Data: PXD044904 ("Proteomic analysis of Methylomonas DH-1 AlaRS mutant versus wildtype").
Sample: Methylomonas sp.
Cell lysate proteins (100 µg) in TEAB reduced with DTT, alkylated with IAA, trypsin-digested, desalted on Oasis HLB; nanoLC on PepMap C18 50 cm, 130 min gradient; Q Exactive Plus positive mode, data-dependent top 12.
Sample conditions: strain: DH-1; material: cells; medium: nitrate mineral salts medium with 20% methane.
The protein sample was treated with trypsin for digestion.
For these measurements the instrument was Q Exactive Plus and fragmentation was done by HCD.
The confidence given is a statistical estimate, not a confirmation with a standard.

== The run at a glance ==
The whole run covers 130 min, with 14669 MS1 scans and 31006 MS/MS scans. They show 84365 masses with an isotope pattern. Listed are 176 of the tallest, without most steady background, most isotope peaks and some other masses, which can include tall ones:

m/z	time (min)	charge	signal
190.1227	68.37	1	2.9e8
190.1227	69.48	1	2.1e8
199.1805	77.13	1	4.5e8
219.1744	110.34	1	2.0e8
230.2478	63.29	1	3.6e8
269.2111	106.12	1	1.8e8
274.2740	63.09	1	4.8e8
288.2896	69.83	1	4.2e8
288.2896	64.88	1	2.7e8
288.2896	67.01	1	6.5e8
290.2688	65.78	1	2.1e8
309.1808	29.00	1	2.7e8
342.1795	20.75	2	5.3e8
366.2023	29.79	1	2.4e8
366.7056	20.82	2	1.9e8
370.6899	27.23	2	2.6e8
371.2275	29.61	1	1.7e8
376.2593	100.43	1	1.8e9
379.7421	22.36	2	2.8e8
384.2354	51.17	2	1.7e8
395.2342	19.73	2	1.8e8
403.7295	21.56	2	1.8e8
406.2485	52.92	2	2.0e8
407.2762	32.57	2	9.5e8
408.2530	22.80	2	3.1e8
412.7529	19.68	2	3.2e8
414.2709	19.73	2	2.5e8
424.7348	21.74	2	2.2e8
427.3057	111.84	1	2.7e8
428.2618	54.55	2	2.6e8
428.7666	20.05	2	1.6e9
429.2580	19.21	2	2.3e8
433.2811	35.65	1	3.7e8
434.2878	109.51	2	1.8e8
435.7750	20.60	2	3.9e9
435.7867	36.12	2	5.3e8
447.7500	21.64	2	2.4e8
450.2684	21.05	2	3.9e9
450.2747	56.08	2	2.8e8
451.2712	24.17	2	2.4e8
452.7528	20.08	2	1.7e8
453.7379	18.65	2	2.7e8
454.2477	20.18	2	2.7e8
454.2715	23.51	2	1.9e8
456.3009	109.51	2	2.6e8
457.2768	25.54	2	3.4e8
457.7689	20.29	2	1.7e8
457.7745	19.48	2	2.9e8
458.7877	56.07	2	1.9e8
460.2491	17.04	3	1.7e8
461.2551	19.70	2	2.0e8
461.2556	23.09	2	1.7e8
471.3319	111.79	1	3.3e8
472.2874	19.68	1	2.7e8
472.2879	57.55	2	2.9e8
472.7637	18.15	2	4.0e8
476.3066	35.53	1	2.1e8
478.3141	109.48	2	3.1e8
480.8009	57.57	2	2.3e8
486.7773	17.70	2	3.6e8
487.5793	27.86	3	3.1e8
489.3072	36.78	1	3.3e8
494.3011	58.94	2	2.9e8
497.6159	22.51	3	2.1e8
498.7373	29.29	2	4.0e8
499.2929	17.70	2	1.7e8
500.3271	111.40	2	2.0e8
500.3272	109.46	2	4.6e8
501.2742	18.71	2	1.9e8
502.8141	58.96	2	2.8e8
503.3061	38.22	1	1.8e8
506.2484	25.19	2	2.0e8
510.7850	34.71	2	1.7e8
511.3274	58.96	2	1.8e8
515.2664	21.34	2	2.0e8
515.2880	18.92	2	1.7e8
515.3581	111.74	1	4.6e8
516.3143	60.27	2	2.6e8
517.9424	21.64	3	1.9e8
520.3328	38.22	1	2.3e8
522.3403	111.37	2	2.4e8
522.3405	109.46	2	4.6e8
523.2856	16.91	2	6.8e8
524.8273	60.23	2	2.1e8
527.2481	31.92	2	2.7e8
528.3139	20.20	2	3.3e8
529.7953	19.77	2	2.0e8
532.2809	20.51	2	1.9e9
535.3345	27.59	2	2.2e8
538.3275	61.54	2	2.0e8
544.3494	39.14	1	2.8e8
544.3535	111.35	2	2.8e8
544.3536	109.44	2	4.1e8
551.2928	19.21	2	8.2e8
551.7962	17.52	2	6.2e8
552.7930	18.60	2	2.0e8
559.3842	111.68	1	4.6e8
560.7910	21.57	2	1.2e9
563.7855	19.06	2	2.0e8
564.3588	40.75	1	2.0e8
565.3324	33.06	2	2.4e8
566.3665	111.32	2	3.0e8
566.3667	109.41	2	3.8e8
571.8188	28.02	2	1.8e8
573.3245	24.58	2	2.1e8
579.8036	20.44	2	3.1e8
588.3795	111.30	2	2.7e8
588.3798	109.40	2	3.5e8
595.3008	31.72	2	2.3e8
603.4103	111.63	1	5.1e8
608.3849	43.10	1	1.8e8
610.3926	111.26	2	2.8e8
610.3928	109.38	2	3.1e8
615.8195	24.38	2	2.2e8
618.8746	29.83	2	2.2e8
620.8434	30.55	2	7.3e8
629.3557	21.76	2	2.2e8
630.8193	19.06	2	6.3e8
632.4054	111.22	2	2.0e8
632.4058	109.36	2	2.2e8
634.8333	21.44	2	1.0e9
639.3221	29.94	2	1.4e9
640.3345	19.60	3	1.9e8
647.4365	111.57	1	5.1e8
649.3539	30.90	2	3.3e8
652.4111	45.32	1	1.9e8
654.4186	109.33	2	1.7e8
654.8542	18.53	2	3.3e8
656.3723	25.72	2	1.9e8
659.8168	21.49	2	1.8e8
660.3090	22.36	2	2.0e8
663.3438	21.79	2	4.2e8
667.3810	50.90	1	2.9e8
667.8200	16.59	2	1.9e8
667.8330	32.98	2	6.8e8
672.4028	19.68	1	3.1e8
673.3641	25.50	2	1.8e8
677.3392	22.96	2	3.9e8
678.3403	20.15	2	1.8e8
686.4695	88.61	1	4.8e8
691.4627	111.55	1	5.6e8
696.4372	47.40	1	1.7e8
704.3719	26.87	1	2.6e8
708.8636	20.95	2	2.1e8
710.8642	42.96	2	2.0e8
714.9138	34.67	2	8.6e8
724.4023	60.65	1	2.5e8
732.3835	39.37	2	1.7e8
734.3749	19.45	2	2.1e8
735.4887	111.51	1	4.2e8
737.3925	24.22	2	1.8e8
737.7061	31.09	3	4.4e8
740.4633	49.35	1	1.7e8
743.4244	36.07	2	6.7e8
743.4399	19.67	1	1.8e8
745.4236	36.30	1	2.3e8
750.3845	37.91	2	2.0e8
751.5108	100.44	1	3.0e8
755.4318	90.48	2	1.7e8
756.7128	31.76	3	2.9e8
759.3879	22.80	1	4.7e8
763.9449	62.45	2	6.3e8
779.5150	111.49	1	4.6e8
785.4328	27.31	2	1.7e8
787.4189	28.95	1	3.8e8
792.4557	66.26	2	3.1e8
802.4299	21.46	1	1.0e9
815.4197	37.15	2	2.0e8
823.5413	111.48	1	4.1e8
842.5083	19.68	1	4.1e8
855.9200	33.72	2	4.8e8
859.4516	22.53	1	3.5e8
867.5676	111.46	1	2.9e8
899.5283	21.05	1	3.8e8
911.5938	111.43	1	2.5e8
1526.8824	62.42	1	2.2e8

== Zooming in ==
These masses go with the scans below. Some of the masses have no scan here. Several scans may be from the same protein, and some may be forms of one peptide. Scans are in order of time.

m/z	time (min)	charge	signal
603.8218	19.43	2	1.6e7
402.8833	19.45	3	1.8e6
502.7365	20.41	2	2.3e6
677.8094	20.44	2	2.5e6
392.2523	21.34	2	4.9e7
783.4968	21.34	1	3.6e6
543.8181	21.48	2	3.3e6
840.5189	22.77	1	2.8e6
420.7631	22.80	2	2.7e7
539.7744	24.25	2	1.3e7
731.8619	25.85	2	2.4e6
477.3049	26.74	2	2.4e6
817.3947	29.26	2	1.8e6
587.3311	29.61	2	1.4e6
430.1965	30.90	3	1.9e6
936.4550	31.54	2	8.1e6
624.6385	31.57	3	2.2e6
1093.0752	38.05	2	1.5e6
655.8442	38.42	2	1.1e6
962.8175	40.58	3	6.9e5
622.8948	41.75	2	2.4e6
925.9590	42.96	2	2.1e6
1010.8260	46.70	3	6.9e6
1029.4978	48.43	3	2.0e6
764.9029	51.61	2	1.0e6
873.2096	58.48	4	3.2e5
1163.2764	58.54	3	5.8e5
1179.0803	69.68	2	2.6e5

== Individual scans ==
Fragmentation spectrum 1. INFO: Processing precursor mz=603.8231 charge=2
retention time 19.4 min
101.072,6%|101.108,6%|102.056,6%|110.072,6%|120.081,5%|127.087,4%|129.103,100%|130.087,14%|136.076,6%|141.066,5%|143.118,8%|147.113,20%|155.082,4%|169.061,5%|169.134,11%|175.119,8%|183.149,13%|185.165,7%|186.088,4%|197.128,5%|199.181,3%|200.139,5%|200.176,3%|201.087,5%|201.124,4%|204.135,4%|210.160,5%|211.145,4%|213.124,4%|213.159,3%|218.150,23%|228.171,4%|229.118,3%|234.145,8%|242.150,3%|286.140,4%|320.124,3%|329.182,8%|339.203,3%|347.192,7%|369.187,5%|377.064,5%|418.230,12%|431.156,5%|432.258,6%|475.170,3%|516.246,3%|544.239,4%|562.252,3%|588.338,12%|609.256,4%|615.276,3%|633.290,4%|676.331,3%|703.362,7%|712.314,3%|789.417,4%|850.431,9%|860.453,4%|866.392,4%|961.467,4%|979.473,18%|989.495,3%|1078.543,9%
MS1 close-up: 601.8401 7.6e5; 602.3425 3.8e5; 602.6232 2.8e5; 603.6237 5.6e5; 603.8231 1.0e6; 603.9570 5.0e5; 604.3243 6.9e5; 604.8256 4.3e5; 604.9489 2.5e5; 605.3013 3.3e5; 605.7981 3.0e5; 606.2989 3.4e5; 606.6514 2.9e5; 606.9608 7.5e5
Leading candidate: KVEFDGLAEAK
Match confidence: 99%
Peaks accounted for: 101.11 (a1); 102.06 (immonium E); 120.08 (immonium F); 129.10 (y1-H2O); 130.09 (y1-NH3); 147.11 (y1); 200.14 (y2-H2O); 200.18 (a2); 201.12 (y2-NH3); 210.16 (b2-H2O); 211.15 (b2-NH3); 218.15 (y2); 228.17 (b2); 242.15 (int. GLA); 286.14 (int. DGL); 320.12 (int. FDG); 329.18 (y3-H2O); 339.20 (b3-H2O); 347.19 (y3); 418.23 (y4); 588.34 (y6); 676.33 (b6); 703.36 (y7); 789.42 (b7); 850.43 (y8); 860.45 (b8); 961.47 (y9-H2O); 979.47 (y9); 989.50 (b9); 1078.54 (y10)

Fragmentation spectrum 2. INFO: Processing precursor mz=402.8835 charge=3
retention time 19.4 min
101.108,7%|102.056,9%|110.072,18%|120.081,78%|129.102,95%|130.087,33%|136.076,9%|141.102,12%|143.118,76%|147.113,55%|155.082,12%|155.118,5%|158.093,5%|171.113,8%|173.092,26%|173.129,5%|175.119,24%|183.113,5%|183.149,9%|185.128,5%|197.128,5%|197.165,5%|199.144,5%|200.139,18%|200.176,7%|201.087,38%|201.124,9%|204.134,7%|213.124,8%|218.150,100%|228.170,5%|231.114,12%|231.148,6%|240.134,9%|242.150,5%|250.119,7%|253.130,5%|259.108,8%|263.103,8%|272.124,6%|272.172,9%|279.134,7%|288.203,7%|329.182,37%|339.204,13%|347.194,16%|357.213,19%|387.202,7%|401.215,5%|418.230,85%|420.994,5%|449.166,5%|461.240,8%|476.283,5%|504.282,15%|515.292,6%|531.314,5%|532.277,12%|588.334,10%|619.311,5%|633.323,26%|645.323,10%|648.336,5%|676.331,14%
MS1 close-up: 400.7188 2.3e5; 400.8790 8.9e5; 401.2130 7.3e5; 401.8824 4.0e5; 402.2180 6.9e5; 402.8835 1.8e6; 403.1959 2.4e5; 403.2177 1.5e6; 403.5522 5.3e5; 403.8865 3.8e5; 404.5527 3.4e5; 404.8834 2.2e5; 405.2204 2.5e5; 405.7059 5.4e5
Same neutral mass as scan 1, in a different charge state and at about the same time. Shared peaks include scan 1's b2, b6, y1, y2, y3, y4 and y6.
Leading candidate: KVEFDGLAEAK
Match confidence: 99%
Peaks accounted for: 101.11 (a1); 102.06 (immonium E); 120.08 (immonium F); 129.10 (y1-H2O); 130.09 (y1-NH3); 143.12 (int. GL-CO); 147.11 (y1); 171.11 (int. GL); 173.09 (int. AE-CO); 185.13 (int. LA); 200.14 (y2-H2O); 200.18 (a2); 201.09 (int. AE); 201.12 (y2-NH3); 218.15 (y2); 228.17 (b2); 242.15 (int. GLA); 263.10 (int. FD); 272.12 (int. AEA); 329.18 (y3-H2O); 339.20 (b3-H2O); 347.19 (y3); 357.21 (b3); 418.23 (y4); 449.17 (int. EFDG); 504.28 (b4); 531.31 (y5); 588.33 (y6); 619.31 (b5); 648.34 (a6); 676.33 (b6)

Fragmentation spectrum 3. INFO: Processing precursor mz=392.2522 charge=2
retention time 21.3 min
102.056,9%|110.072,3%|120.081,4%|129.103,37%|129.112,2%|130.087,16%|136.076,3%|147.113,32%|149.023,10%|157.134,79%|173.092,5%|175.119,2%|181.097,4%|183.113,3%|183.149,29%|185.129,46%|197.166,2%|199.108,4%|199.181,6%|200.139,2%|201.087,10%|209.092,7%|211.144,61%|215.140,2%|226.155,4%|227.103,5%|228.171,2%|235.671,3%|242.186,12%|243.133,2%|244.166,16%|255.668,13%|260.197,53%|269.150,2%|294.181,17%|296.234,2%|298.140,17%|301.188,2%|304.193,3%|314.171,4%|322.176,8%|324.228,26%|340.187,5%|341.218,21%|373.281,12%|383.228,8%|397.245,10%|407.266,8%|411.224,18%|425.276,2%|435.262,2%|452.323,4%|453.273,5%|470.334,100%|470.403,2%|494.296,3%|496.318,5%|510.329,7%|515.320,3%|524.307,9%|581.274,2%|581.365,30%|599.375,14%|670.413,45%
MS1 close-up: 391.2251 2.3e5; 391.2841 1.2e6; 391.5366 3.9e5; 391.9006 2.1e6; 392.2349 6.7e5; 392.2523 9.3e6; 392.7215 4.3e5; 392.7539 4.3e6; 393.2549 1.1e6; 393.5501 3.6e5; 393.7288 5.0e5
Leading candidate: LAEPLLK
Match confidence: 99%
Peaks accounted for: 102.06 (immonium E); 129.10 (y1-H2O); 130.09 (y1-NH3); 147.11 (y1); 157.13 (a2); 173.09 (int. AE-CO); 183.15 (int. PL-CO); 185.13 (b2); 199.11 (int. EP-CO); 201.09 (int. AE); 209.09 (int. EP-H2O); 211.14 (int. PL); 227.10 (int. EP); 235.67 (y4^2); 242.19 (y2-H2O); 260.20 (y2); 298.14 (int. AEP); 314.17 (b3); 322.18 (int. EPL-H2O); 324.23 (int. PLL); 340.19 (int. EPL); 373.28 (y3); 383.23 (a4); 411.22 (b4); 452.32 (y4-H2O); 453.27 (int. EPLL); 470.33 (y4); 524.31 (b5); 581.37 (y5-H2O); 599.38 (y5); 670.41 (y6)

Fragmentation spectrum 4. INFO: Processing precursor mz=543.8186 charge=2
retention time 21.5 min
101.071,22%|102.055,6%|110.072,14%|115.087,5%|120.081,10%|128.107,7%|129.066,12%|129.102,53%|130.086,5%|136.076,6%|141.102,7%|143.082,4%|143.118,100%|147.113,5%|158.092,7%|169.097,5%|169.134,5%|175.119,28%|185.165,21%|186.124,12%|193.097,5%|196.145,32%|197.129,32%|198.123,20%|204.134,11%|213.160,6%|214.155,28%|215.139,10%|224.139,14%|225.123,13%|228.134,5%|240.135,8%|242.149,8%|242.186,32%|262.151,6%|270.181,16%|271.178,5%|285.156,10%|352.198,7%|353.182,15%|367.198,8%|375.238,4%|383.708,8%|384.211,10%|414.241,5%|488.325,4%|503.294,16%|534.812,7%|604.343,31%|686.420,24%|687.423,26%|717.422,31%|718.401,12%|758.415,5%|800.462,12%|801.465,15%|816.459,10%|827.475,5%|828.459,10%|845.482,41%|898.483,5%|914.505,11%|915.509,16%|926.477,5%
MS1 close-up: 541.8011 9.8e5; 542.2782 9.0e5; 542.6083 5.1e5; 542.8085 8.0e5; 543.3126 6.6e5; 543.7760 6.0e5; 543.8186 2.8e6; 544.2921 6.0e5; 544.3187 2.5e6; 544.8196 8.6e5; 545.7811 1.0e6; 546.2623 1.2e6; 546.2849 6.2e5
Leading candidate: QIQLTSQLR
Match confidence: 99%
Peaks accounted for: 101.07 (a1); 158.09 (y1-NH3); 175.12 (y1); 214.16 (a2); 224.14 (b2-H2O); 225.12 (b2-NH3); 242.15 (b2); 271.18 (y2-NH3); 352.20 (b3-H2O); 353.18 (b3-NH3); 414.24 (y7-H2O^2); 503.29 (y4); 534.81 (p-H2O^2); 604.34 (y5); 717.42 (y6); 827.48 (y7-H2O); 828.46 (y7-NH3); 845.48 (y7)

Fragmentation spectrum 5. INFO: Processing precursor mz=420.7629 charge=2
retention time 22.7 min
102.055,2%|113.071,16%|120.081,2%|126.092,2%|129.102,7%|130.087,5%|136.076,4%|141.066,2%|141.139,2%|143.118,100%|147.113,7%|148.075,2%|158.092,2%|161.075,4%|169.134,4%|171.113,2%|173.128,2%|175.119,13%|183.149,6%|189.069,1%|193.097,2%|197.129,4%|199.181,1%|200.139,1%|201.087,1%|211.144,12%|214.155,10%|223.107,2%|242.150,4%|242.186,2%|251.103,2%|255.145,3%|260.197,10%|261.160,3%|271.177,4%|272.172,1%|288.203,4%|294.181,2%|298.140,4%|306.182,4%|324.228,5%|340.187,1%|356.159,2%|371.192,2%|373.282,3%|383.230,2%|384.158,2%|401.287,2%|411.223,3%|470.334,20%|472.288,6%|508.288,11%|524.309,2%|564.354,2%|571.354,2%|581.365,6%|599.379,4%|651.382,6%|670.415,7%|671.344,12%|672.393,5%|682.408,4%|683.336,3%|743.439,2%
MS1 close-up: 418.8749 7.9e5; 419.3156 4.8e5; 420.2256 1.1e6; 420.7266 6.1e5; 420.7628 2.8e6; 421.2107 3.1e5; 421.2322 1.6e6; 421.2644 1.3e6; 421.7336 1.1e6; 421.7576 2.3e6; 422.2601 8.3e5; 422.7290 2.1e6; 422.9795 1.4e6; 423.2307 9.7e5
Against scan 3, the neutral mass is about 57.02 Da heavier. The peaks in common include that scan's y1, y2, y3, y4, y5 and y6. Moved by the same mass: that scan's b2 to 242.15, b3 to 371.19.
Leading candidate: (cam)-LAEPLLK
Match confidence: 90%
Peaks accounted for: 102.06 (immonium E); 129.10 (y1-H2O); 130.09 (y1-NH3); 143.12 (a1); 147.11 (y1); 171.11 (b1); 183.15 (int. PL-CO); 201.09 (int. AE); 211.14 (int. PL); 214.16 (a2); 242.15 (b2); 242.19 (y2-H2O); 260.20 (y2); 298.14 (int. AEP); 324.23 (int. PLL); 340.19 (int. EPL); 371.19 (b3); 373.28 (y3); 411.22 (int. AEPL); 470.33 (y4); 581.37 (y5-H2O); 599.38 (y5); 670.42 (y6)

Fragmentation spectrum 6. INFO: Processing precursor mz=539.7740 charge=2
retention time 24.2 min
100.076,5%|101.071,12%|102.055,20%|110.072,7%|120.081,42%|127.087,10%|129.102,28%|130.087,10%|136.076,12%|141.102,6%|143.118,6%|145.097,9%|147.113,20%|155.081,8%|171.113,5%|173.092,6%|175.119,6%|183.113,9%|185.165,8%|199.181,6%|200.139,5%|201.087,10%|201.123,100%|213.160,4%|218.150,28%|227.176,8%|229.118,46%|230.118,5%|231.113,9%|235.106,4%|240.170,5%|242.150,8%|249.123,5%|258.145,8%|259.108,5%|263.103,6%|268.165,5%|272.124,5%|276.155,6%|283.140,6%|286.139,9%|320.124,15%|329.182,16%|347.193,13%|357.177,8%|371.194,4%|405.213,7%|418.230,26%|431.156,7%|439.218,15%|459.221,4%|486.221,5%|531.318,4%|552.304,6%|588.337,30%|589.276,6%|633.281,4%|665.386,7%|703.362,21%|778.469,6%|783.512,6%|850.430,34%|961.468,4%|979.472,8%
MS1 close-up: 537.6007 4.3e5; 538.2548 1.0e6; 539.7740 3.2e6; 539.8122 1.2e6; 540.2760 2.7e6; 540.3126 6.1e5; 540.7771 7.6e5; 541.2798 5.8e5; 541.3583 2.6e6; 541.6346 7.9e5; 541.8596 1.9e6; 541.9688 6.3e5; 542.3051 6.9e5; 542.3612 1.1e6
Against scan 2, this peptide measures about 128.10 Da lighter. Shared peaks include that scan's y1, y2, y3, y4, y5 and y6. Shifted by that mass: scan 2's b3 to 229.12 (b2 here).
Leading candidate: VEFDGLAEAK
Match confidence: 99%
Peaks accounted for: 102.06 (immonium E); 120.08 (immonium F); 129.10 (y1-H2O); 130.09 (y1-NH3); 143.12 (int. GL-CO); 147.11 (y1); 171.11 (int. GL); 173.09 (int. AE-CO); 200.14 (y2-H2O); 201.09 (int. AE); 201.12 (a2); 218.15 (y2); 229.12 (b2); 235.11 (int. FD-CO); 242.15 (int. GLA); 263.10 (int. FD); 272.12 (int. AEA); 286.14 (int. DGL); 320.12 (int. FDG); 329.18 (y3-H2O); 347.19 (y3); 357.18 (int. DGLA); 371.19 (int. GLAE); 418.23 (y4); 531.32 (y5); 588.34 (y6); 703.36 (y7); 850.43 (y8); 961.47 (y9-H2O); 979.47 (y9)

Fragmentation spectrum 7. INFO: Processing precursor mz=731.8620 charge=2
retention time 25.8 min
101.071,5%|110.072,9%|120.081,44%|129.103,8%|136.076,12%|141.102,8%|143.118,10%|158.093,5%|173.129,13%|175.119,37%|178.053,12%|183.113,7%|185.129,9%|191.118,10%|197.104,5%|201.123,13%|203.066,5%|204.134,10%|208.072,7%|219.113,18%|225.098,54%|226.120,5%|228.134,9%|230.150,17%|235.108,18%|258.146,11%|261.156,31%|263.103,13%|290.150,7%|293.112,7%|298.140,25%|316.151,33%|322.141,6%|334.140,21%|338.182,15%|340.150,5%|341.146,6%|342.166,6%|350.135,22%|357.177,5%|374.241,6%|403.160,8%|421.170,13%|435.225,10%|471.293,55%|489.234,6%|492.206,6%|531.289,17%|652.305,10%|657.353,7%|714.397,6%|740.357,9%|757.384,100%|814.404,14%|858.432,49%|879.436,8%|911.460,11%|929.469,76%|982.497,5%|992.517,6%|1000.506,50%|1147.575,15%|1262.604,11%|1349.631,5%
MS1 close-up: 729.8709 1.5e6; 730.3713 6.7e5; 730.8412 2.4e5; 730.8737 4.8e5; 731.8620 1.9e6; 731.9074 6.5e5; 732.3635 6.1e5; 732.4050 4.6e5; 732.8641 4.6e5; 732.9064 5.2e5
Leading candidate: LSDFAATPENLER
Match confidence: 99%
Peaks accounted for: 120.08 (immonium F); 158.09 (y1-NH3); 173.13 (a2); 175.12 (y1); 183.11 (b2-H2O); 191.12 (int. FA-CO); 201.12 (b2); 203.07 (int. SD); 219.11 (int. FA); 228.13 (int. NL); 235.11 (int. DF-CO); 263.10 (int. DF); 290.15 (int. FAA); 298.14 (b3-H2O); 316.15 (b3); 334.14 (int. DFA); 341.15 (int. PEN); 350.14 (int. SDF); 357.18 (int. ENL); 421.17 (int. SDFA); 531.29 (y4); 740.36 (y6-NH3); 757.38 (y6); 858.43 (y7); 911.46 (y8-H2O); 929.47 (y8); 982.50 (y9-H2O); 1000.51 (y9); 1147.58 (y10); 1262.60 (y11); 1349.63 (y12)

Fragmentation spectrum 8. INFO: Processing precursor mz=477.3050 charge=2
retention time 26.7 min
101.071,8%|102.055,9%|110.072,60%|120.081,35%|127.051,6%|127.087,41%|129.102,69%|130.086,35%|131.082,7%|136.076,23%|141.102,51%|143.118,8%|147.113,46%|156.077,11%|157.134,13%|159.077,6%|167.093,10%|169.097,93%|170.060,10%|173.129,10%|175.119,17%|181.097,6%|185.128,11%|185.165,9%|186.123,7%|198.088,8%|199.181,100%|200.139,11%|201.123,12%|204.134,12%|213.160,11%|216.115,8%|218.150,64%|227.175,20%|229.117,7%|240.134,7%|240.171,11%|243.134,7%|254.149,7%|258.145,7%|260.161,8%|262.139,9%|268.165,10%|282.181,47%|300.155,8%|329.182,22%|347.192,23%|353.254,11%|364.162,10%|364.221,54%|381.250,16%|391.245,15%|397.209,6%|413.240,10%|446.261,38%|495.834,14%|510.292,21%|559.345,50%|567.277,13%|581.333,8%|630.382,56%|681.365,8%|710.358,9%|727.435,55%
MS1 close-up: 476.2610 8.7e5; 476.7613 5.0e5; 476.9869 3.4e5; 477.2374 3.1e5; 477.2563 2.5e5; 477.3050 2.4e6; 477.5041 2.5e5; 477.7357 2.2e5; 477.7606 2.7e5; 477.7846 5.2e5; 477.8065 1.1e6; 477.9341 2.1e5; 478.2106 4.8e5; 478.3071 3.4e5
Leading candidate: LLPAIVEAK
Match confidence: 99%
Peaks accounted for: 102.06 (immonium E); 129.10 (y1-H2O); 130.09 (y1-NH3); 141.10 (int. PA-CO); 147.11 (y1); 157.13 (int. AI-CO); 169.10 (int. PA); 185.13 (int. AI); 185.17 (int. IV-CO); 199.18 (a2); 200.14 (y2-H2O); 201.12 (y2-NH3); 213.16 (int. IV); 218.15 (y2); 227.18 (b2); 229.12 (int. VE); 282.18 (int. LPA); 300.16 (int. VEA); 329.18 (y3-H2O); 347.19 (y3); 364.22 (y7^2); 381.25 (int. PAIV); 413.24 (int. AIVE); 446.26 (y4); 510.29 (int. PAIVE); 559.35 (y5); 581.33 (int. PAIVEA); 630.38 (y6); 727.44 (y7)

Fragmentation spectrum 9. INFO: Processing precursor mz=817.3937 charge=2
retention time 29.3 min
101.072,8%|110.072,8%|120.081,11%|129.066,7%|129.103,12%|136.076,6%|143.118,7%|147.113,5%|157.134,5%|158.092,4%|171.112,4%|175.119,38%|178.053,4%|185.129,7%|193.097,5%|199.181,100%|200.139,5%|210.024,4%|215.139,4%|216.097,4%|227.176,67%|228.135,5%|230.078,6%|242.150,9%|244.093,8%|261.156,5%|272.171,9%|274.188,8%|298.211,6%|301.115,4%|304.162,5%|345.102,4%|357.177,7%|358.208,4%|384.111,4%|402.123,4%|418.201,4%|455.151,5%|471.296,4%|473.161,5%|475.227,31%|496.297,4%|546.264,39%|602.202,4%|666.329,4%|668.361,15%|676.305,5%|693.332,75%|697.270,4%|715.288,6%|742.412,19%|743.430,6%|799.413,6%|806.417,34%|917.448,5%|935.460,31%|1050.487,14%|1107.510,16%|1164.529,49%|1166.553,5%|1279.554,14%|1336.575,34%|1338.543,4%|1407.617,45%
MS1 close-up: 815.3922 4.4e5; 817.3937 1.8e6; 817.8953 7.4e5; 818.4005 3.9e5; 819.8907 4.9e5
Leading candidate: LLAGDGGDEIFAGNER
Match confidence: 99%
Peaks accounted for: 101.07 (int. AG-CO); 120.08 (immonium F); 129.07 (int. AG); 157.13 (int. LA-CO); 158.09 (y1-NH3); 175.12 (y1); 185.13 (int. LA); 199.18 (a2); 216.10 (int. NE-CO); 227.18 (b2); 230.08 (int. GDG); 242.15 (int. LAG); 244.09 (int. NE); 298.21 (b3); 301.12 (int. GNE); 304.16 (y2); 345.10 (int. DGGD); 357.18 (int. LAGD); 418.20 (y3); 475.23 (y4); 546.26 (y5); 676.31 (y6-NH3); 693.33 (y6); 806.42 (y7); 917.45 (y8-H2O); 935.46 (y8); 1050.49 (y9); 1107.51 (y10); 1164.53 (y11); 1279.55 (y12); 1336.58 (y13); 1407.62 (y14)

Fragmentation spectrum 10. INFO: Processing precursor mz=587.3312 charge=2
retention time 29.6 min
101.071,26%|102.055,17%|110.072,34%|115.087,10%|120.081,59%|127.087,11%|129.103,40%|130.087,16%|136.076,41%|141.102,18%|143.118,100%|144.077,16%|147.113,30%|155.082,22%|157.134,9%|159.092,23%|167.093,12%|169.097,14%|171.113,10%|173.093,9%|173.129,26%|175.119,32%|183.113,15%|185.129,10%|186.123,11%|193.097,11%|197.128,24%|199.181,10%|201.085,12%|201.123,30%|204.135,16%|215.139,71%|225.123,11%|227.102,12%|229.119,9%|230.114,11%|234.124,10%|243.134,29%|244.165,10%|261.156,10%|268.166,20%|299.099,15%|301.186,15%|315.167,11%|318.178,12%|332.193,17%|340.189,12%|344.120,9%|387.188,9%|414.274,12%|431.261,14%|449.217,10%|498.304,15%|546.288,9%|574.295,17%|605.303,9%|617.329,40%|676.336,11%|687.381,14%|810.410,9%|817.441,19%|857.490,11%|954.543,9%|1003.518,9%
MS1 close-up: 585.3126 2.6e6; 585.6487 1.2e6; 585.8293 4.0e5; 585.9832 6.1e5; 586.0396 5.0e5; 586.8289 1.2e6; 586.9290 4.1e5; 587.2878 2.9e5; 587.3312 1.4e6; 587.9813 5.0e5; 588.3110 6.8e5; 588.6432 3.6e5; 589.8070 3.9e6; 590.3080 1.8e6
Leading candidate: ELLSIADVNAK picked at isotope +1
Match confidence: 99%
Peaks accounted for: 102.06 (a1); 129.10 (y1-H2O); 130.09 (y1-NH3); 147.11 (y1); 201.12 (y2-NH3); 215.14 (a2); 225.12 (b2-H2O); 243.13 (b2); 315.17 (y3-NH3); 332.19 (y3); 387.19 (int. SIAD); 431.26 (y4); 546.29 (y5); 617.33 (y6); 817.44 (y8)

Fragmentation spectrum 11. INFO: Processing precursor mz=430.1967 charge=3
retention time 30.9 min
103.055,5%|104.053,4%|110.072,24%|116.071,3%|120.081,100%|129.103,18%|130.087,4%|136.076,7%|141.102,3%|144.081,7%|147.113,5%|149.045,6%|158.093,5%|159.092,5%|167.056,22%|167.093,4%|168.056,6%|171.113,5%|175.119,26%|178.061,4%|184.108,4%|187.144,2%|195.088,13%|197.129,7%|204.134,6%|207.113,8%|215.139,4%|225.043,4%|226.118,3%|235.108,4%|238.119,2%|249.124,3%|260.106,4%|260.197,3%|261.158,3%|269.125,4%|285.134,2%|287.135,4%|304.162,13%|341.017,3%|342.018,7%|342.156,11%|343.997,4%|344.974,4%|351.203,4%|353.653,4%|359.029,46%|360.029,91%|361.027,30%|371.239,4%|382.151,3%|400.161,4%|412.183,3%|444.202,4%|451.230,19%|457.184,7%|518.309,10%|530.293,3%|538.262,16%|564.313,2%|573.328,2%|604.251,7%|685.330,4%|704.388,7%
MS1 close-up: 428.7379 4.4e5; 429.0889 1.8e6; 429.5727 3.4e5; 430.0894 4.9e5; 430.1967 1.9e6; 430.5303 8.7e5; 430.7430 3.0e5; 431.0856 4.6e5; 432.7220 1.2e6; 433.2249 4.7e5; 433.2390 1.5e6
Leading candidate: FGHFDFSFER
Match confidence: 99%
Peaks accounted for: 110.07 (immonium H); 120.08 (immonium F); 158.09 (y1-NH3); 175.12 (y1); 226.12 (y3^2); 287.14 (y2-NH3); 304.16 (y2); 342.16 (b3); 400.16 (int. HFD); 451.23 (y3); 457.18 (int. GHFD); 538.26 (y4); 604.25 (b5); 685.33 (y5)

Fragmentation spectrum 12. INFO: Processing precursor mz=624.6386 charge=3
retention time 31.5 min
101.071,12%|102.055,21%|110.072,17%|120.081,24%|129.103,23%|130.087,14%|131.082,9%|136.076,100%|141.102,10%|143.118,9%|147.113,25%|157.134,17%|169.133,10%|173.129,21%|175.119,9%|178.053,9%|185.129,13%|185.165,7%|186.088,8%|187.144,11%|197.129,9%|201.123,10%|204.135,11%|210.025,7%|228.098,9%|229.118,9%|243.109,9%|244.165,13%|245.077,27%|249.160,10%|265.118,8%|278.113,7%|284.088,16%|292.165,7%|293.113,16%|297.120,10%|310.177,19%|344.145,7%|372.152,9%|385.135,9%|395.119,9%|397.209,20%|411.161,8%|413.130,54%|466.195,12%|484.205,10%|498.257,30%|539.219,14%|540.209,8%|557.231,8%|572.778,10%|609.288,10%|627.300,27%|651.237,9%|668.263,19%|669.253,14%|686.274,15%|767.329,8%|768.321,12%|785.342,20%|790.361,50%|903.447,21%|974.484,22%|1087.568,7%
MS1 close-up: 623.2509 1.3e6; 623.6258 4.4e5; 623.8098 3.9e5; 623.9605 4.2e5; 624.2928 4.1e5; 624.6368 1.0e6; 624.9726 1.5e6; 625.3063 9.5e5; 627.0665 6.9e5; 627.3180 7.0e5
Leading candidate: EGQNQEVLALYETSYK
Match confidence: 99%
Peaks accounted for: 101.07 (immonium Q); 102.06 (a1); 129.10 (y1-H2O); 130.09 (y1-NH3); 136.08 (immonium Y); 147.11 (y1); 157.13 (int. LA-CO); 185.13 (int. LA); 186.09 (int. GQ); 201.12 (int. EV-CO); 229.12 (int. EV); 243.11 (int. QN); 265.12 (int. YE-CO); 292.17 (y2-H2O); 293.11 (int. YE); 297.12 (b3-H2O); 310.18 (y2); 372.15 (int. NQE); 397.21 (y3); 411.16 (b4-H2O); 498.26 (y4); 539.22 (b5-H2O); 540.21 (b5-NH3); 557.23 (b5); 609.29 (y5-H2O); 627.30 (y5); 668.26 (b6-H2O); 669.25 (b6-NH3); 686.27 (b6); 767.33 (b7-H2O); 768.32 (b7-NH3); 785.34 (b7); 790.36 (y6); 903.45 (y7); 974.48 (y8); 1087.57 (y9)

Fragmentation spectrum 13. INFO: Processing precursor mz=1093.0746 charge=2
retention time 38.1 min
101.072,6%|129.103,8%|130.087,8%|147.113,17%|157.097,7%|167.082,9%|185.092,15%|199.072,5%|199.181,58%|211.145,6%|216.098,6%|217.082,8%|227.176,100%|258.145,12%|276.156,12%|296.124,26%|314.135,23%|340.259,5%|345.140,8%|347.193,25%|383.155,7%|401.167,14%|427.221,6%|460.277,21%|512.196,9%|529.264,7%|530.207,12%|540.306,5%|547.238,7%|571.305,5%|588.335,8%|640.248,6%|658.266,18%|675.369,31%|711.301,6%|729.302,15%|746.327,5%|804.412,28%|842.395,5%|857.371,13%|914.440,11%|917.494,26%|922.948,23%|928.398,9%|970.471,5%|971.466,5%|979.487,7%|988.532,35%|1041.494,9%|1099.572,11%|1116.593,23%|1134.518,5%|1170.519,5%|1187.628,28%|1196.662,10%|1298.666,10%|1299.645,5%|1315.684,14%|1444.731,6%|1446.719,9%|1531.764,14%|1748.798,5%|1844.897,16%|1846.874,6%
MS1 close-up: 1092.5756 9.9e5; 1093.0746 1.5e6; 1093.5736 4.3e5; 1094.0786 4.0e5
Leading candidate: LLLPSESEQAQALESQLAEK picked at isotope +1
Match confidence: 99%
Peaks accounted for: 101.07 (immonium Q); 129.10 (y1-H2O); 130.09 (y1-NH3); 147.11 (y1); 157.10 (int. PS-CO); 167.08 (int. PS-H2O); 185.09 (int. PS); 199.07 (int. SE-H2O); 199.18 (a2); 211.15 (int. LP); 216.10 (int. SQ); 217.08 (int. SE); 227.18 (b2); 258.15 (y2-H2O); 276.16 (y2); 296.12 (int. PSE-H2O); 314.14 (int. PSE); 340.26 (b3); 345.14 (int. SEQ); 347.19 (y3); 401.17 (int. PSES); 427.22 (int. LPSE); 460.28 (y4); 530.21 (int. PSESE); 571.31 (y5-NH3); 588.34 (y5); 658.27 (int. PSESEQ); 675.37 (y6); 804.41 (y7); 914.44 (y17-NH3^2); 917.49 (y8); 922.95 (y17^2); 979.49 (y18^2); 988.53 (y9); 1099.57 (y10-NH3); 1116.59 (y10); 1187.63 (y11); 1298.67 (y12-NH3); 1315.68 (y12); 1444.73 (y13); 1531.76 (y14); 1844.90 (y17)

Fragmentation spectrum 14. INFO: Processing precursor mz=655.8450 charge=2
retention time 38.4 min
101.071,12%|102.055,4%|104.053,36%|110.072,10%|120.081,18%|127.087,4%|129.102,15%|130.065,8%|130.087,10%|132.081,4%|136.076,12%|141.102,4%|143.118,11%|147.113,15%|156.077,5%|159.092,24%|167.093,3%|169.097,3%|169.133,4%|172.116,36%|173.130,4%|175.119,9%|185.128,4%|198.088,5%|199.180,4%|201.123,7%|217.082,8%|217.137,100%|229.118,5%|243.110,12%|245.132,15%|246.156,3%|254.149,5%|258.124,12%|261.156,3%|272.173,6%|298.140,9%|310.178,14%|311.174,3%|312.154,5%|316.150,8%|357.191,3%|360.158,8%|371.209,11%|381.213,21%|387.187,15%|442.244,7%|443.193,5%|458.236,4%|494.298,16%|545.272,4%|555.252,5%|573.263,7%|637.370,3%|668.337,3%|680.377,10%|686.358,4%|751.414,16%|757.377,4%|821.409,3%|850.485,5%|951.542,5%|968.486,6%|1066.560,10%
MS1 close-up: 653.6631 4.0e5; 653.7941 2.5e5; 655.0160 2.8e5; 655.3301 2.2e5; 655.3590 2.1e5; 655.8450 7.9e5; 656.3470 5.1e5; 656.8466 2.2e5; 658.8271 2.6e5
Leading candidate: MLDTVAWIAYK
Match confidence: 99%
Peaks accounted for: 104.05 (immonium M); 129.10 (y1-H2O); 130.09 (y1-NH3); 136.08 (immonium Y); 147.11 (y1); 159.09 (immonium W); 173.13 (int. TV-CO); 185.13 (int. IA); 201.12 (int. TV); 217.08 (int. DT); 217.14 (a2); 229.12 (int. LD); 245.13 (b2); 258.12 (int. AW); 298.14 (int. DTV-H2O); 310.18 (y2); 316.15 (int. DTV); 357.19 (int. VAW); 360.16 (b3); 371.21 (int. AWI); 381.21 (y3); 387.19 (int. DTVA); 442.24 (int. AWIA); 443.19 (b4-H2O); 458.24 (int. TVAW); 494.30 (y4); 680.38 (y5); 751.41 (y6); 850.49 (y7); 951.54 (y8); 1066.56 (y9)

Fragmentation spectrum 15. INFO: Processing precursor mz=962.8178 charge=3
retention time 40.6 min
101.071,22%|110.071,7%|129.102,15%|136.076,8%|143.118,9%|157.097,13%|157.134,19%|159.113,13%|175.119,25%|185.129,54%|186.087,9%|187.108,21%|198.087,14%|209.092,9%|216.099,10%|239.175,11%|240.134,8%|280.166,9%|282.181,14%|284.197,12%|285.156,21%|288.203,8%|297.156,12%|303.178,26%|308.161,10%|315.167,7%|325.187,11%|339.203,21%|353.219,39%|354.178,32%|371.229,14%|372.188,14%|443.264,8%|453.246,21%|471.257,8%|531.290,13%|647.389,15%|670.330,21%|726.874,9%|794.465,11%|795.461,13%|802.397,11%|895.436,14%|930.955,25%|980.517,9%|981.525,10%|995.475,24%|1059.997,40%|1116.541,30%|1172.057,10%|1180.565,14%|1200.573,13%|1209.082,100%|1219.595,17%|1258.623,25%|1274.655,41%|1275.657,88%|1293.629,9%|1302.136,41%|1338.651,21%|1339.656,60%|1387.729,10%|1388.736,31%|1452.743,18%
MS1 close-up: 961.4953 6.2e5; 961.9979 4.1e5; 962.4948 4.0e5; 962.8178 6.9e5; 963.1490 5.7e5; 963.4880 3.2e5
Leading candidate: LAVSVGQLEEAWNNRPSEFVEVEQR
Match confidence: 99%
Peaks accounted for: 101.07 (immonium Q); 157.13 (a2); 159.11 (int. VS-CO); 175.12 (y1); 185.13 (b2); 186.09 (int. GQ); 187.11 (int. VS); 284.20 (b3); 303.18 (y2); 353.22 (b4-H2O); 371.23 (b4); 531.29 (y4); 802.40 (y13^2); 895.44 (y14^2); 930.96 (y15^2); 995.48 (y16^2); 1060.00 (y17^2); 1116.54 (y18^2); 1172.06 (y19-NH3^2); 1180.57 (y19^2); 1200.57 (y20-NH3^2); 1209.08 (y20^2); 1219.60 (y10); 1258.62 (y21^2); 1302.14 (y22^2)
Looks chimeric with: GVQSVLPNM(ox)GEFPYVLR, charge 2, m/z 961.50; its peaks: 157.10 (b2); 285.16 (b3); 288.20 (y2); 372.19 (b4); 471.26 (b5); 647.39 (y5); 980.52 (y8); 1338.65 (y11)

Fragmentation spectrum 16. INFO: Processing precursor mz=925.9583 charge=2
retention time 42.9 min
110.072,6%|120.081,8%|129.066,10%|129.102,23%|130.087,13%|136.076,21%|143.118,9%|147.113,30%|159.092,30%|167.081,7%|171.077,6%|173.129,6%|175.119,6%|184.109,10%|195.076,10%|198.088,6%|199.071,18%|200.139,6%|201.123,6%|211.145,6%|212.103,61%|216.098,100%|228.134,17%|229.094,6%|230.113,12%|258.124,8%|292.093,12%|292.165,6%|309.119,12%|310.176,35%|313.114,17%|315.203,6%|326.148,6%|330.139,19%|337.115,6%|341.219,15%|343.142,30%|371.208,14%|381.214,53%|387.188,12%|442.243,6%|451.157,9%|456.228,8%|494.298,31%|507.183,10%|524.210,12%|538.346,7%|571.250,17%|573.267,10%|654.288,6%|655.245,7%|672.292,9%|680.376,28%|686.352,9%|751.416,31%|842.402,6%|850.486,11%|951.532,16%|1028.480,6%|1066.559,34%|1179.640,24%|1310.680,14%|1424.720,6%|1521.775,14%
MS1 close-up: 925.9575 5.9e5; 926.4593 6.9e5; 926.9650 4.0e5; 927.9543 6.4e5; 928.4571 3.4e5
Relative to scan 14, the neutral mass is about 540.23 Da heavier. Recurring here: that scan's y2, y3, y4, y5, y6, y7, y8 and y9.
Leading candidate: TNNPNMLDTVAWIAYK
Match confidence: 99%
Peaks accounted for: 129.10 (y1-H2O); 130.09 (y1-NH3); 136.08 (immonium Y); 147.11 (y1); 159.09 (immonium W); 173.13 (int. TV-CO); 184.11 (int. NP-CO); 198.09 (b2-H2O); 199.07 (b2-NH3); 201.12 (int. TV); 212.10 (int. NP); 216.10 (b2); 229.09 (int. NN); 258.12 (int. AW); 292.17 (y2-H2O); 310.18 (y2); 313.11 (b3-NH3); 326.15 (int. NNP); 330.14 (b3); 343.14 (int. PNM); 371.21 (int. AWI); 381.21 (y3); 387.19 (int. DTVA); 442.24 (int. AWIA); 456.23 (int. PNML); 494.30 (y4); 524.21 (b5-NH3); 655.25 (b6-NH3); 680.38 (y5); 751.42 (y6); 850.49 (y7); 951.53 (y8); 1066.56 (y9); 1179.64 (y10); 1310.68 (y11); 1424.72 (y12); 1521.78 (y13)

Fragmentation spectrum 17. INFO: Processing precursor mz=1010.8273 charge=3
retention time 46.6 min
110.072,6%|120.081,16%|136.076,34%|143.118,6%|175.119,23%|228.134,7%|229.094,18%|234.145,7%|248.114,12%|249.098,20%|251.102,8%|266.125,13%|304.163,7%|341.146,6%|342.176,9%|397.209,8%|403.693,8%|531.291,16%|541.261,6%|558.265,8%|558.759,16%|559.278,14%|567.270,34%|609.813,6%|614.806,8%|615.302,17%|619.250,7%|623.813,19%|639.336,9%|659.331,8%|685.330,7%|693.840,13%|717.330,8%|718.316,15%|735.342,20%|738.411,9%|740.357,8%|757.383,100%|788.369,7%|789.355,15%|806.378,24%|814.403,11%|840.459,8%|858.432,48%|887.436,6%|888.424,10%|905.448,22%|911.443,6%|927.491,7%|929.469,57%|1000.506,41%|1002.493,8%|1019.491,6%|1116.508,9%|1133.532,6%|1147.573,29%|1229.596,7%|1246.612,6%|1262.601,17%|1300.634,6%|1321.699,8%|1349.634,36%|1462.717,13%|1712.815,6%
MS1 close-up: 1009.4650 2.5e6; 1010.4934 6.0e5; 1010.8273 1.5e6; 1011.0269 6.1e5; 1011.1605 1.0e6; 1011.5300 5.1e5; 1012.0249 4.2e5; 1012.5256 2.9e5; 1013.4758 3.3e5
Leading candidate: QHPDSAVAVNNLASYLSDFAATPENLER picked at isotope +1
Match confidence: 99%
Peaks accounted for: 110.07 (immonium H); 120.08 (immonium F); 136.08 (immonium Y); 175.12 (y1); 228.13 (int. NL); 229.09 (int. NN); 248.11 (b2-H2O); 249.10 (b2-NH3); 251.10 (int. SY); 266.13 (b2); 304.16 (y2); 341.15 (int. PEN); 342.18 (int. NNL); 403.69 (b8^2); 531.29 (y4); 541.26 (int. PDSAVA); 558.27 (b11-H2O^2); 558.76 (b11-NH3^2); 567.27 (b11^2); 614.81 (b12-H2O^2); 615.30 (b12-NH3^2); 619.25 (b6-NH3); 623.81 (b12^2); 659.33 (b13^2); 693.84 (b14-H2O^2); 717.33 (b7-H2O); 718.32 (b7-NH3); 735.34 (b7); 740.36 (y6-NH3); 757.38 (y6); 788.37 (b8-H2O); 789.36 (b8-NH3); 806.38 (b8); 858.43 (y7); 887.44 (b9-H2O); 888.42 (b9-NH3); 905.45 (b9); 929.47 (y8); 1000.51 (y9); 1019.49 (b10); 1116.51 (b11-NH3); 1133.53 (b11); 1147.57 (y10); 1229.60 (b12-NH3); 1246.61 (b12); 1262.60 (y11); 1300.63 (b13-NH3); 1349.63 (y12); 1462.72 (y13); 1712.82 (y15)

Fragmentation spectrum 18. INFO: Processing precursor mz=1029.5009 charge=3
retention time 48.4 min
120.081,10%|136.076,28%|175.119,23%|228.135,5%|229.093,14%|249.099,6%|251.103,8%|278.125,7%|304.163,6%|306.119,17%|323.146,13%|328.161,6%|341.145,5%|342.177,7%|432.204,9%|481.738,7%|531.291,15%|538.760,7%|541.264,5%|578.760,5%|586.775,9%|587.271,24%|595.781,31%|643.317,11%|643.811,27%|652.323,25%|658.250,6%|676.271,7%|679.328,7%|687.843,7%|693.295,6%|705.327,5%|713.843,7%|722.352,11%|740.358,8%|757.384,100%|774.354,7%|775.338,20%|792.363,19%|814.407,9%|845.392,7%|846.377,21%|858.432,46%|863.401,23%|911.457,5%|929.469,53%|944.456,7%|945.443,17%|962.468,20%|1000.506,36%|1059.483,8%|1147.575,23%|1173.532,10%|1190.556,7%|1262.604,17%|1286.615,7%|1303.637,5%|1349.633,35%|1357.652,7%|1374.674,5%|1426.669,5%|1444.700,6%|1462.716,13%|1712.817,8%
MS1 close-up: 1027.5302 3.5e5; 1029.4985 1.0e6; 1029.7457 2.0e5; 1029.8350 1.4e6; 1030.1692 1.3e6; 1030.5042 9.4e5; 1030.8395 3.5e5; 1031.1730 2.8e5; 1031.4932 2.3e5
Relative to scan 7, the neutral mass is about 1623.77 Da heavier. Shared peaks include scan 7's y4, y6, y7, y8, y9, y10, y11 and y12.
Leading candidate: QH(cam)PDSAVAVNNLASYLSDFAATPENLER
Match confidence: 60%
Alternative assignments: (cam)-QHPDSAVAVNNLASYLSDFAATPENLER, 5%
The site of the modification is ambiguous.
Peaks accounted for (best match): 120.08 (immonium F); 136.08 (immonium Y); 175.12 (y1); 228.14 (int. NL); 229.09 (int. NN); 251.10 (int. SY); 304.16 (y2); 306.12 (b2-NH3); 323.15 (b2); 328.16 (int. VNN); 341.15 (int. PEN); 342.18 (int. NNL); 432.20 (b8^2); 481.74 (b9^2); 531.29 (y4); 538.76 (b10^2); 541.26 (int. PDSAVA); 586.78 (b11-H2O^2); 587.27 (b11-NH3^2); 595.78 (b11^2); 643.81 (b12-NH3^2); 652.32 (b12^2); 676.27 (b6-NH3); 679.33 (b13-NH3^2); 687.84 (b13^2); 693.30 (b6); 722.35 (b14-H2O^2); 740.36 (y6-NH3); 757.38 (y6); 774.35 (b7-H2O); 775.34 (b7-NH3); 792.36 (b7); 845.39 (b8-H2O); 846.38 (b8-NH3); 858.43 (y7); 863.40 (b8); 911.46 (y8-H2O); 929.47 (y8); 944.46 (b9-H2O); 945.44 (b9-NH3); 962.47 (b9); 1000.51 (y9); 1059.48 (b10-NH3); 1147.58 (y10); 1173.53 (b11-NH3); 1190.56 (b11); 1262.60 (y11); 1286.62 (b12-NH3); 1303.64 (b12); 1349.63 (y12); 1357.65 (b13-NH3); 1374.67 (b13); 1462.72 (y13); 1712.82 (y15)

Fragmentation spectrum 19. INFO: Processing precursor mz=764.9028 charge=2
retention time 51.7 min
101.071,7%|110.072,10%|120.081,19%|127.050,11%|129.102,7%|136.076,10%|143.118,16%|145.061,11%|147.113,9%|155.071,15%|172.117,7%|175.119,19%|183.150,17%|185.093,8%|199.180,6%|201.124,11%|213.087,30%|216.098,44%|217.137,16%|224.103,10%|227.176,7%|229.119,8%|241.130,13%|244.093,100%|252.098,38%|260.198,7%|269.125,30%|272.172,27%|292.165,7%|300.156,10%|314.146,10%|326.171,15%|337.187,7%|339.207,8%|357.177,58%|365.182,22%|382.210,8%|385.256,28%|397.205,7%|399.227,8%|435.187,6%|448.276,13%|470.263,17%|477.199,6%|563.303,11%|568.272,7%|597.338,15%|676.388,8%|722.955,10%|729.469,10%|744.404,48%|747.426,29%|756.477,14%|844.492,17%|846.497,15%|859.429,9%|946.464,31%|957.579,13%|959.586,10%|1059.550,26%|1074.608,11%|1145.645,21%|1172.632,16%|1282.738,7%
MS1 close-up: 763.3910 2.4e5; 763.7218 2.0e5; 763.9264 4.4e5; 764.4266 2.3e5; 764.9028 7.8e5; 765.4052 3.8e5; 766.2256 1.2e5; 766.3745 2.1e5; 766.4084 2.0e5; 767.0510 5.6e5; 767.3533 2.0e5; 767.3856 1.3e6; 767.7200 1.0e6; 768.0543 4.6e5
Leading candidate: (cam)-DALLLSDFPDIPR
Match confidence: 70%
Peaks accounted for: 120.08 (immonium F); 145.06 (a1); 175.12 (y1); 185.09 (int. PD-CO); 199.18 (int. LL-CO); 201.12 (int. LS); 213.09 (int. PD); 216.10 (a2); 227.18 (int. LL); 229.12 (int. DI); 244.09 (b2); 272.17 (y2); 326.17 (int. PDI); 357.18 (b3); 385.26 (y3); 470.26 (b4); 597.34 (y5); 744.40 (y6); 859.43 (y7); 946.46 (y8); 1059.55 (y9); 1172.63 (y10)

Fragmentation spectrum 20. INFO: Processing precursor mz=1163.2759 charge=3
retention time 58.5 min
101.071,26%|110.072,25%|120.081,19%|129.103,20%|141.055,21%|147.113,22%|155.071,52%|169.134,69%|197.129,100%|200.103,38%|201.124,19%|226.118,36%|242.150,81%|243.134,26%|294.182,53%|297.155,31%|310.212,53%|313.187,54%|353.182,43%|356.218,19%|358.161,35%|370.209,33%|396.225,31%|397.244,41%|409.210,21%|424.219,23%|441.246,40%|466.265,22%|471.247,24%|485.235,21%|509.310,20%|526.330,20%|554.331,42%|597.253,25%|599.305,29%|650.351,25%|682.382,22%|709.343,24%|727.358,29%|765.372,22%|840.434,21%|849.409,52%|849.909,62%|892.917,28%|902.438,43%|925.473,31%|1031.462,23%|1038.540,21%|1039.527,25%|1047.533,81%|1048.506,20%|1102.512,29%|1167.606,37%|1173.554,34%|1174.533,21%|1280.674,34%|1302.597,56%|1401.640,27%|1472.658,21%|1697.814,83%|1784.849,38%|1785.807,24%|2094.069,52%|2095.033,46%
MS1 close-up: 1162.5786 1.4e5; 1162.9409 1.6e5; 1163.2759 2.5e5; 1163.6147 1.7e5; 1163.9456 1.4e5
Leading candidate: AGLAQLQQDIELIPVLSPQAVEAAEHDLQDFK picked at isotope +1
Match confidence: 99%
Peaks accounted for: 101.07 (a2); 110.07 (immonium H); 120.08 (immonium F); 129.10 (y1-H2O); 147.11 (y1); 169.13 (int. PV-CO); 197.13 (int. PV); 200.10 (int. AQ); 201.12 (int. LS); 226.12 (int. PQ); 242.15 (b3); 243.13 (int. IE); 294.18 (y2); 297.16 (int. PQA); 310.21 (int. IPV); 313.19 (b4); 356.22 (int. IEL); 358.16 (int. DIE); 370.21 (int. QLQ); 396.23 (int. PQAV); 397.24 (int. PVLS); 409.21 (y3); 424.22 (b5-NH3); 441.25 (b5); 471.25 (int. DIEL); 485.24 (int. LQQD); 554.33 (b6); 650.35 (y5); 682.38 (b7); 765.37 (y6); 849.41 (y15^2); 849.91 (y15^2+i); 892.92 (y16^2); 902.44 (y7); 925.47 (b9); 1047.53 (y19^2); 1102.51 (y9); 1167.61 (b11); 1173.55 (y10); 1280.67 (b12); 1302.60 (y11); 1697.81 (y15); 1784.85 (y16); 2094.07 (y19)

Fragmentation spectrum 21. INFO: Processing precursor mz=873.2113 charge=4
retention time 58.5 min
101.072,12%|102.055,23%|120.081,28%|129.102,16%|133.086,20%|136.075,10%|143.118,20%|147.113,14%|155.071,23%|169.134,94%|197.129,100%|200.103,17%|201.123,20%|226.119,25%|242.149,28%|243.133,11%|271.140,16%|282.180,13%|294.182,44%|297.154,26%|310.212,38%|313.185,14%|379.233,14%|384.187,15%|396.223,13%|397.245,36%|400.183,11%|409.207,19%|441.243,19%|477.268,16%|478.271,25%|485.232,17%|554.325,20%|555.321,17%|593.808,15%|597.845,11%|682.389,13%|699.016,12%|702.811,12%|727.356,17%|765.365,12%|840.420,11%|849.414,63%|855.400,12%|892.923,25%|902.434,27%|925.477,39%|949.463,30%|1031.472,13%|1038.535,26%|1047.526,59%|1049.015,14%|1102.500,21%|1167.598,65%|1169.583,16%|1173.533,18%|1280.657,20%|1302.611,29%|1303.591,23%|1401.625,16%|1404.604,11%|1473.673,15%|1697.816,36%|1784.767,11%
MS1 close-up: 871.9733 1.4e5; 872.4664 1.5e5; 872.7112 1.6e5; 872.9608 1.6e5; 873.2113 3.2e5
Leading candidate: AGLAQLQQDIELIPVLSPQAVEAAEHDLQDFK picked at isotope +3
Match confidence: 99%
Peaks accounted for: 101.07 (a2); 102.06 (immonium E); 120.08 (immonium F); 129.10 (y1-H2O); 147.11 (y1); 169.13 (int. PV-CO); 197.13 (int. PV); 200.10 (int. AQ); 201.12 (int. LS); 226.12 (int. PQ); 242.15 (b3); 243.13 (int. IE); 294.18 (y2); 297.15 (int. PQA); 310.21 (int. IPV); 313.19 (b4); 384.19 (int. SPQA); 396.22 (int. PQAV); 397.25 (int. PVLS); 409.21 (y3); 441.24 (b5); 485.23 (int. LQQD); 554.33 (b6); 682.39 (b7); 765.37 (y6); 840.42 (y15-H2O^2); 849.41 (y15^2); 892.92 (y16^2); 902.43 (y7); 925.48 (b9); 949.46 (y17^2); 1031.47 (y8); 1038.54 (y19-H2O^2); 1047.53 (y19^2); 1102.50 (y9); 1167.60 (b11); 1173.53 (y10); 1302.61 (y11); 1697.82 (y15)

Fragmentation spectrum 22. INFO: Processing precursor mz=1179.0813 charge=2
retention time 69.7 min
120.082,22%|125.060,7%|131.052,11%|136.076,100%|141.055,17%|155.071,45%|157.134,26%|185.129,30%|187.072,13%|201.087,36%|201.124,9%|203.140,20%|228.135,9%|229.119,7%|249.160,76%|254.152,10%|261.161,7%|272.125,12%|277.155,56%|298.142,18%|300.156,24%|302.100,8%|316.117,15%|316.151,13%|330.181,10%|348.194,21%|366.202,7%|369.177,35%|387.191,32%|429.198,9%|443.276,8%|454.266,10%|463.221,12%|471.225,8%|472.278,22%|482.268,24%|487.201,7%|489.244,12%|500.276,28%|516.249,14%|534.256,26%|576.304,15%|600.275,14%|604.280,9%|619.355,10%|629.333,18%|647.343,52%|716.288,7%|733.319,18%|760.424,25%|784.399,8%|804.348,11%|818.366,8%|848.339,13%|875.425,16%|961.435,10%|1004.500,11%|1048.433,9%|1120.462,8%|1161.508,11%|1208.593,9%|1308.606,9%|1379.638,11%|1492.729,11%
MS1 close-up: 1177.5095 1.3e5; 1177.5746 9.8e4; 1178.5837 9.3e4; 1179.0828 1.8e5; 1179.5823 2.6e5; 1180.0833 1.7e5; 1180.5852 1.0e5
Leading candidate: AIDSLFLDEGFGNLDAEALYLA
Match confidence: 99%
Peaks accounted for: 120.08 (immonium F); 136.08 (immonium Y); 157.13 (a2); 185.13 (b2); 187.07 (int. EG); 201.09 (int. AE); 201.12 (int. SL); 203.14 (y2); 228.14 (int. NL); 229.12 (int. ID); 249.16 (int. LY-CO); 261.16 (int. LF); 272.13 (int. AEA); 277.16 (int. LY); 298.14 (int. IDS-H2O); 300.16 (b3); 302.10 (int. DEG); 316.12 (int. DAE); 316.15 (int. IDS); 348.19 (y3-H2O); 366.20 (y3); 369.18 (b4-H2O); 387.19 (b4); 429.20 (int. LDAE); 463.22 (int. DSLF); 472.28 (a5); 482.27 (b5-H2O); 500.28 (b5); 629.33 (b6-H2O); 647.34 (b6); 760.42 (b7); 1004.50 (b9); 1208.59 (b11); 1379.64 (b13); 1492.73 (b14)

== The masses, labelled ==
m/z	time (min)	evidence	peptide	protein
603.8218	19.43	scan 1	KVEFDGLAEAK	Uncharacterized protein (A0A291IJE5)
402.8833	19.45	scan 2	KVEFDGLAEAK	Uncharacterized protein (A0A291IJE5)
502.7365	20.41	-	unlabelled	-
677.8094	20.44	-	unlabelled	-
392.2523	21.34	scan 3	LAEPLLK	Uncharacterized protein (A0A291IJE5)
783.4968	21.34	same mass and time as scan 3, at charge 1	LAEPLLK	Uncharacterized protein (A0A291IJE5)
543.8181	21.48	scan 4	QIQLTSQLR	Chromosome segregation protein SMC (A0AA91D8I9)
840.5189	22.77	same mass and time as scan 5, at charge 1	(cam)-LAEPLLK	Uncharacterized protein (A0A291IJE5)
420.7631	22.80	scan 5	(cam)-LAEPLLK	Uncharacterized protein (A0A291IJE5)
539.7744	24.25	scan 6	VEFDGLAEAK	Uncharacterized protein (A0A291IJE5)
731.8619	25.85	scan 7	LSDFAATPENLER	Uncharacterized protein (A0A291IJE5)
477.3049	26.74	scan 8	LLPAIVEAK	Oxidoreductase (A0AA91DEK9)
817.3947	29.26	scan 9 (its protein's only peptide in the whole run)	LLAGDGGDEIFAGNER	asparagine synthase (glutamine-hydrolyzing) (A0A177LYD9) (rests on one peptide)
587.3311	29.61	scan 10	ELLSIADVNAK picked at isotope +1	Chromosome segregation protein SMC (A0AA91D8I9)
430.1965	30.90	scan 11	FGHFDFSFER	Oxidoreductase (A0AA91DEK9)
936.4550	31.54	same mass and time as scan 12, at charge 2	EGQNQEVLALYETSYK	Uncharacterized protein (A0A291IJE5)
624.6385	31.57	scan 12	EGQNQEVLALYETSYK	Uncharacterized protein (A0A291IJE5)
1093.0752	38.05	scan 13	LLLPSESEQAQALESQLAEK picked at isotope +1	Chromosome segregation protein SMC (A0AA91D8I9)
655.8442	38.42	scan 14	MLDTVAWIAYK	Uncharacterized protein (A0A291IJE5)
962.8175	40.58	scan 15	LAVSVGQLEEAWNNRPSEFVEVEQR	Chromosome segregation protein SMC (A0AA91D8I9)
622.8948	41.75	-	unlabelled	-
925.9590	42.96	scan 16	TNNPNMLDTVAWIAYK	Uncharacterized protein (A0A291IJE5)
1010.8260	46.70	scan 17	QHPDSAVAVNNLASYLSDFAATPENLER picked at isotope +1	Uncharacterized protein (A0A291IJE5)
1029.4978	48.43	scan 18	QH(cam)PDSAVAVNNLASYLSDFAATPENLER (uncertain)	Uncharacterized protein (A0A291IJE5), if the peptide is right
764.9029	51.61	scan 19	(cam)-DALLLSDFPDIPR (uncertain)	Chromosome segregation protein SMC (A0AA91D8I9), if the peptide is right
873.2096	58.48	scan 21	AGLAQLQQDIELIPVLSPQAVEAAEHDLQDFK picked at isotope +3	Chromosome segregation protein SMC (A0AA91D8I9)
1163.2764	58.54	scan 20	AGLAQLQQDIELIPVLSPQAVEAAEHDLQDFK picked at isotope +1	Chromosome segregation protein SMC (A0AA91D8I9)
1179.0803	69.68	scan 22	AIDSLFLDEGFGNLDAEALYLA	Chromosome segregation protein SMC (A0AA91D8I9)

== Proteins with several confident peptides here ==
- Scans 1, 2, 3, 5, 6, 7, 12, 14, 16 and 17: 8 peptides of Uncharacterized protein (A1356_13645, A0A291IJE5, Methylomonas koyamae). These scans cover residues 657-700, 704-726 and 778-788 of its 794 residues. Scan 18 may belong here too.
- Scans 4, 10, 13, 15, 20, 21 and 22: 6 peptides of Chromosome segregation protein SMC (A1356_21005, A0AA91D8I9, Methylomonas koyamae). These scans cover residues 193-224, 254-262, 358-377, 491-501, 709-733 and 1080-1101 of its 1148 residues. Scan 19 may belong here too.
- Scans 8 and 11: 2 peptides of Oxidoreductase (A1356_06610, A0AA91DEK9, Methylomonas koyamae). These scans cover residues 23-31 and 233-242 of its 338 residues.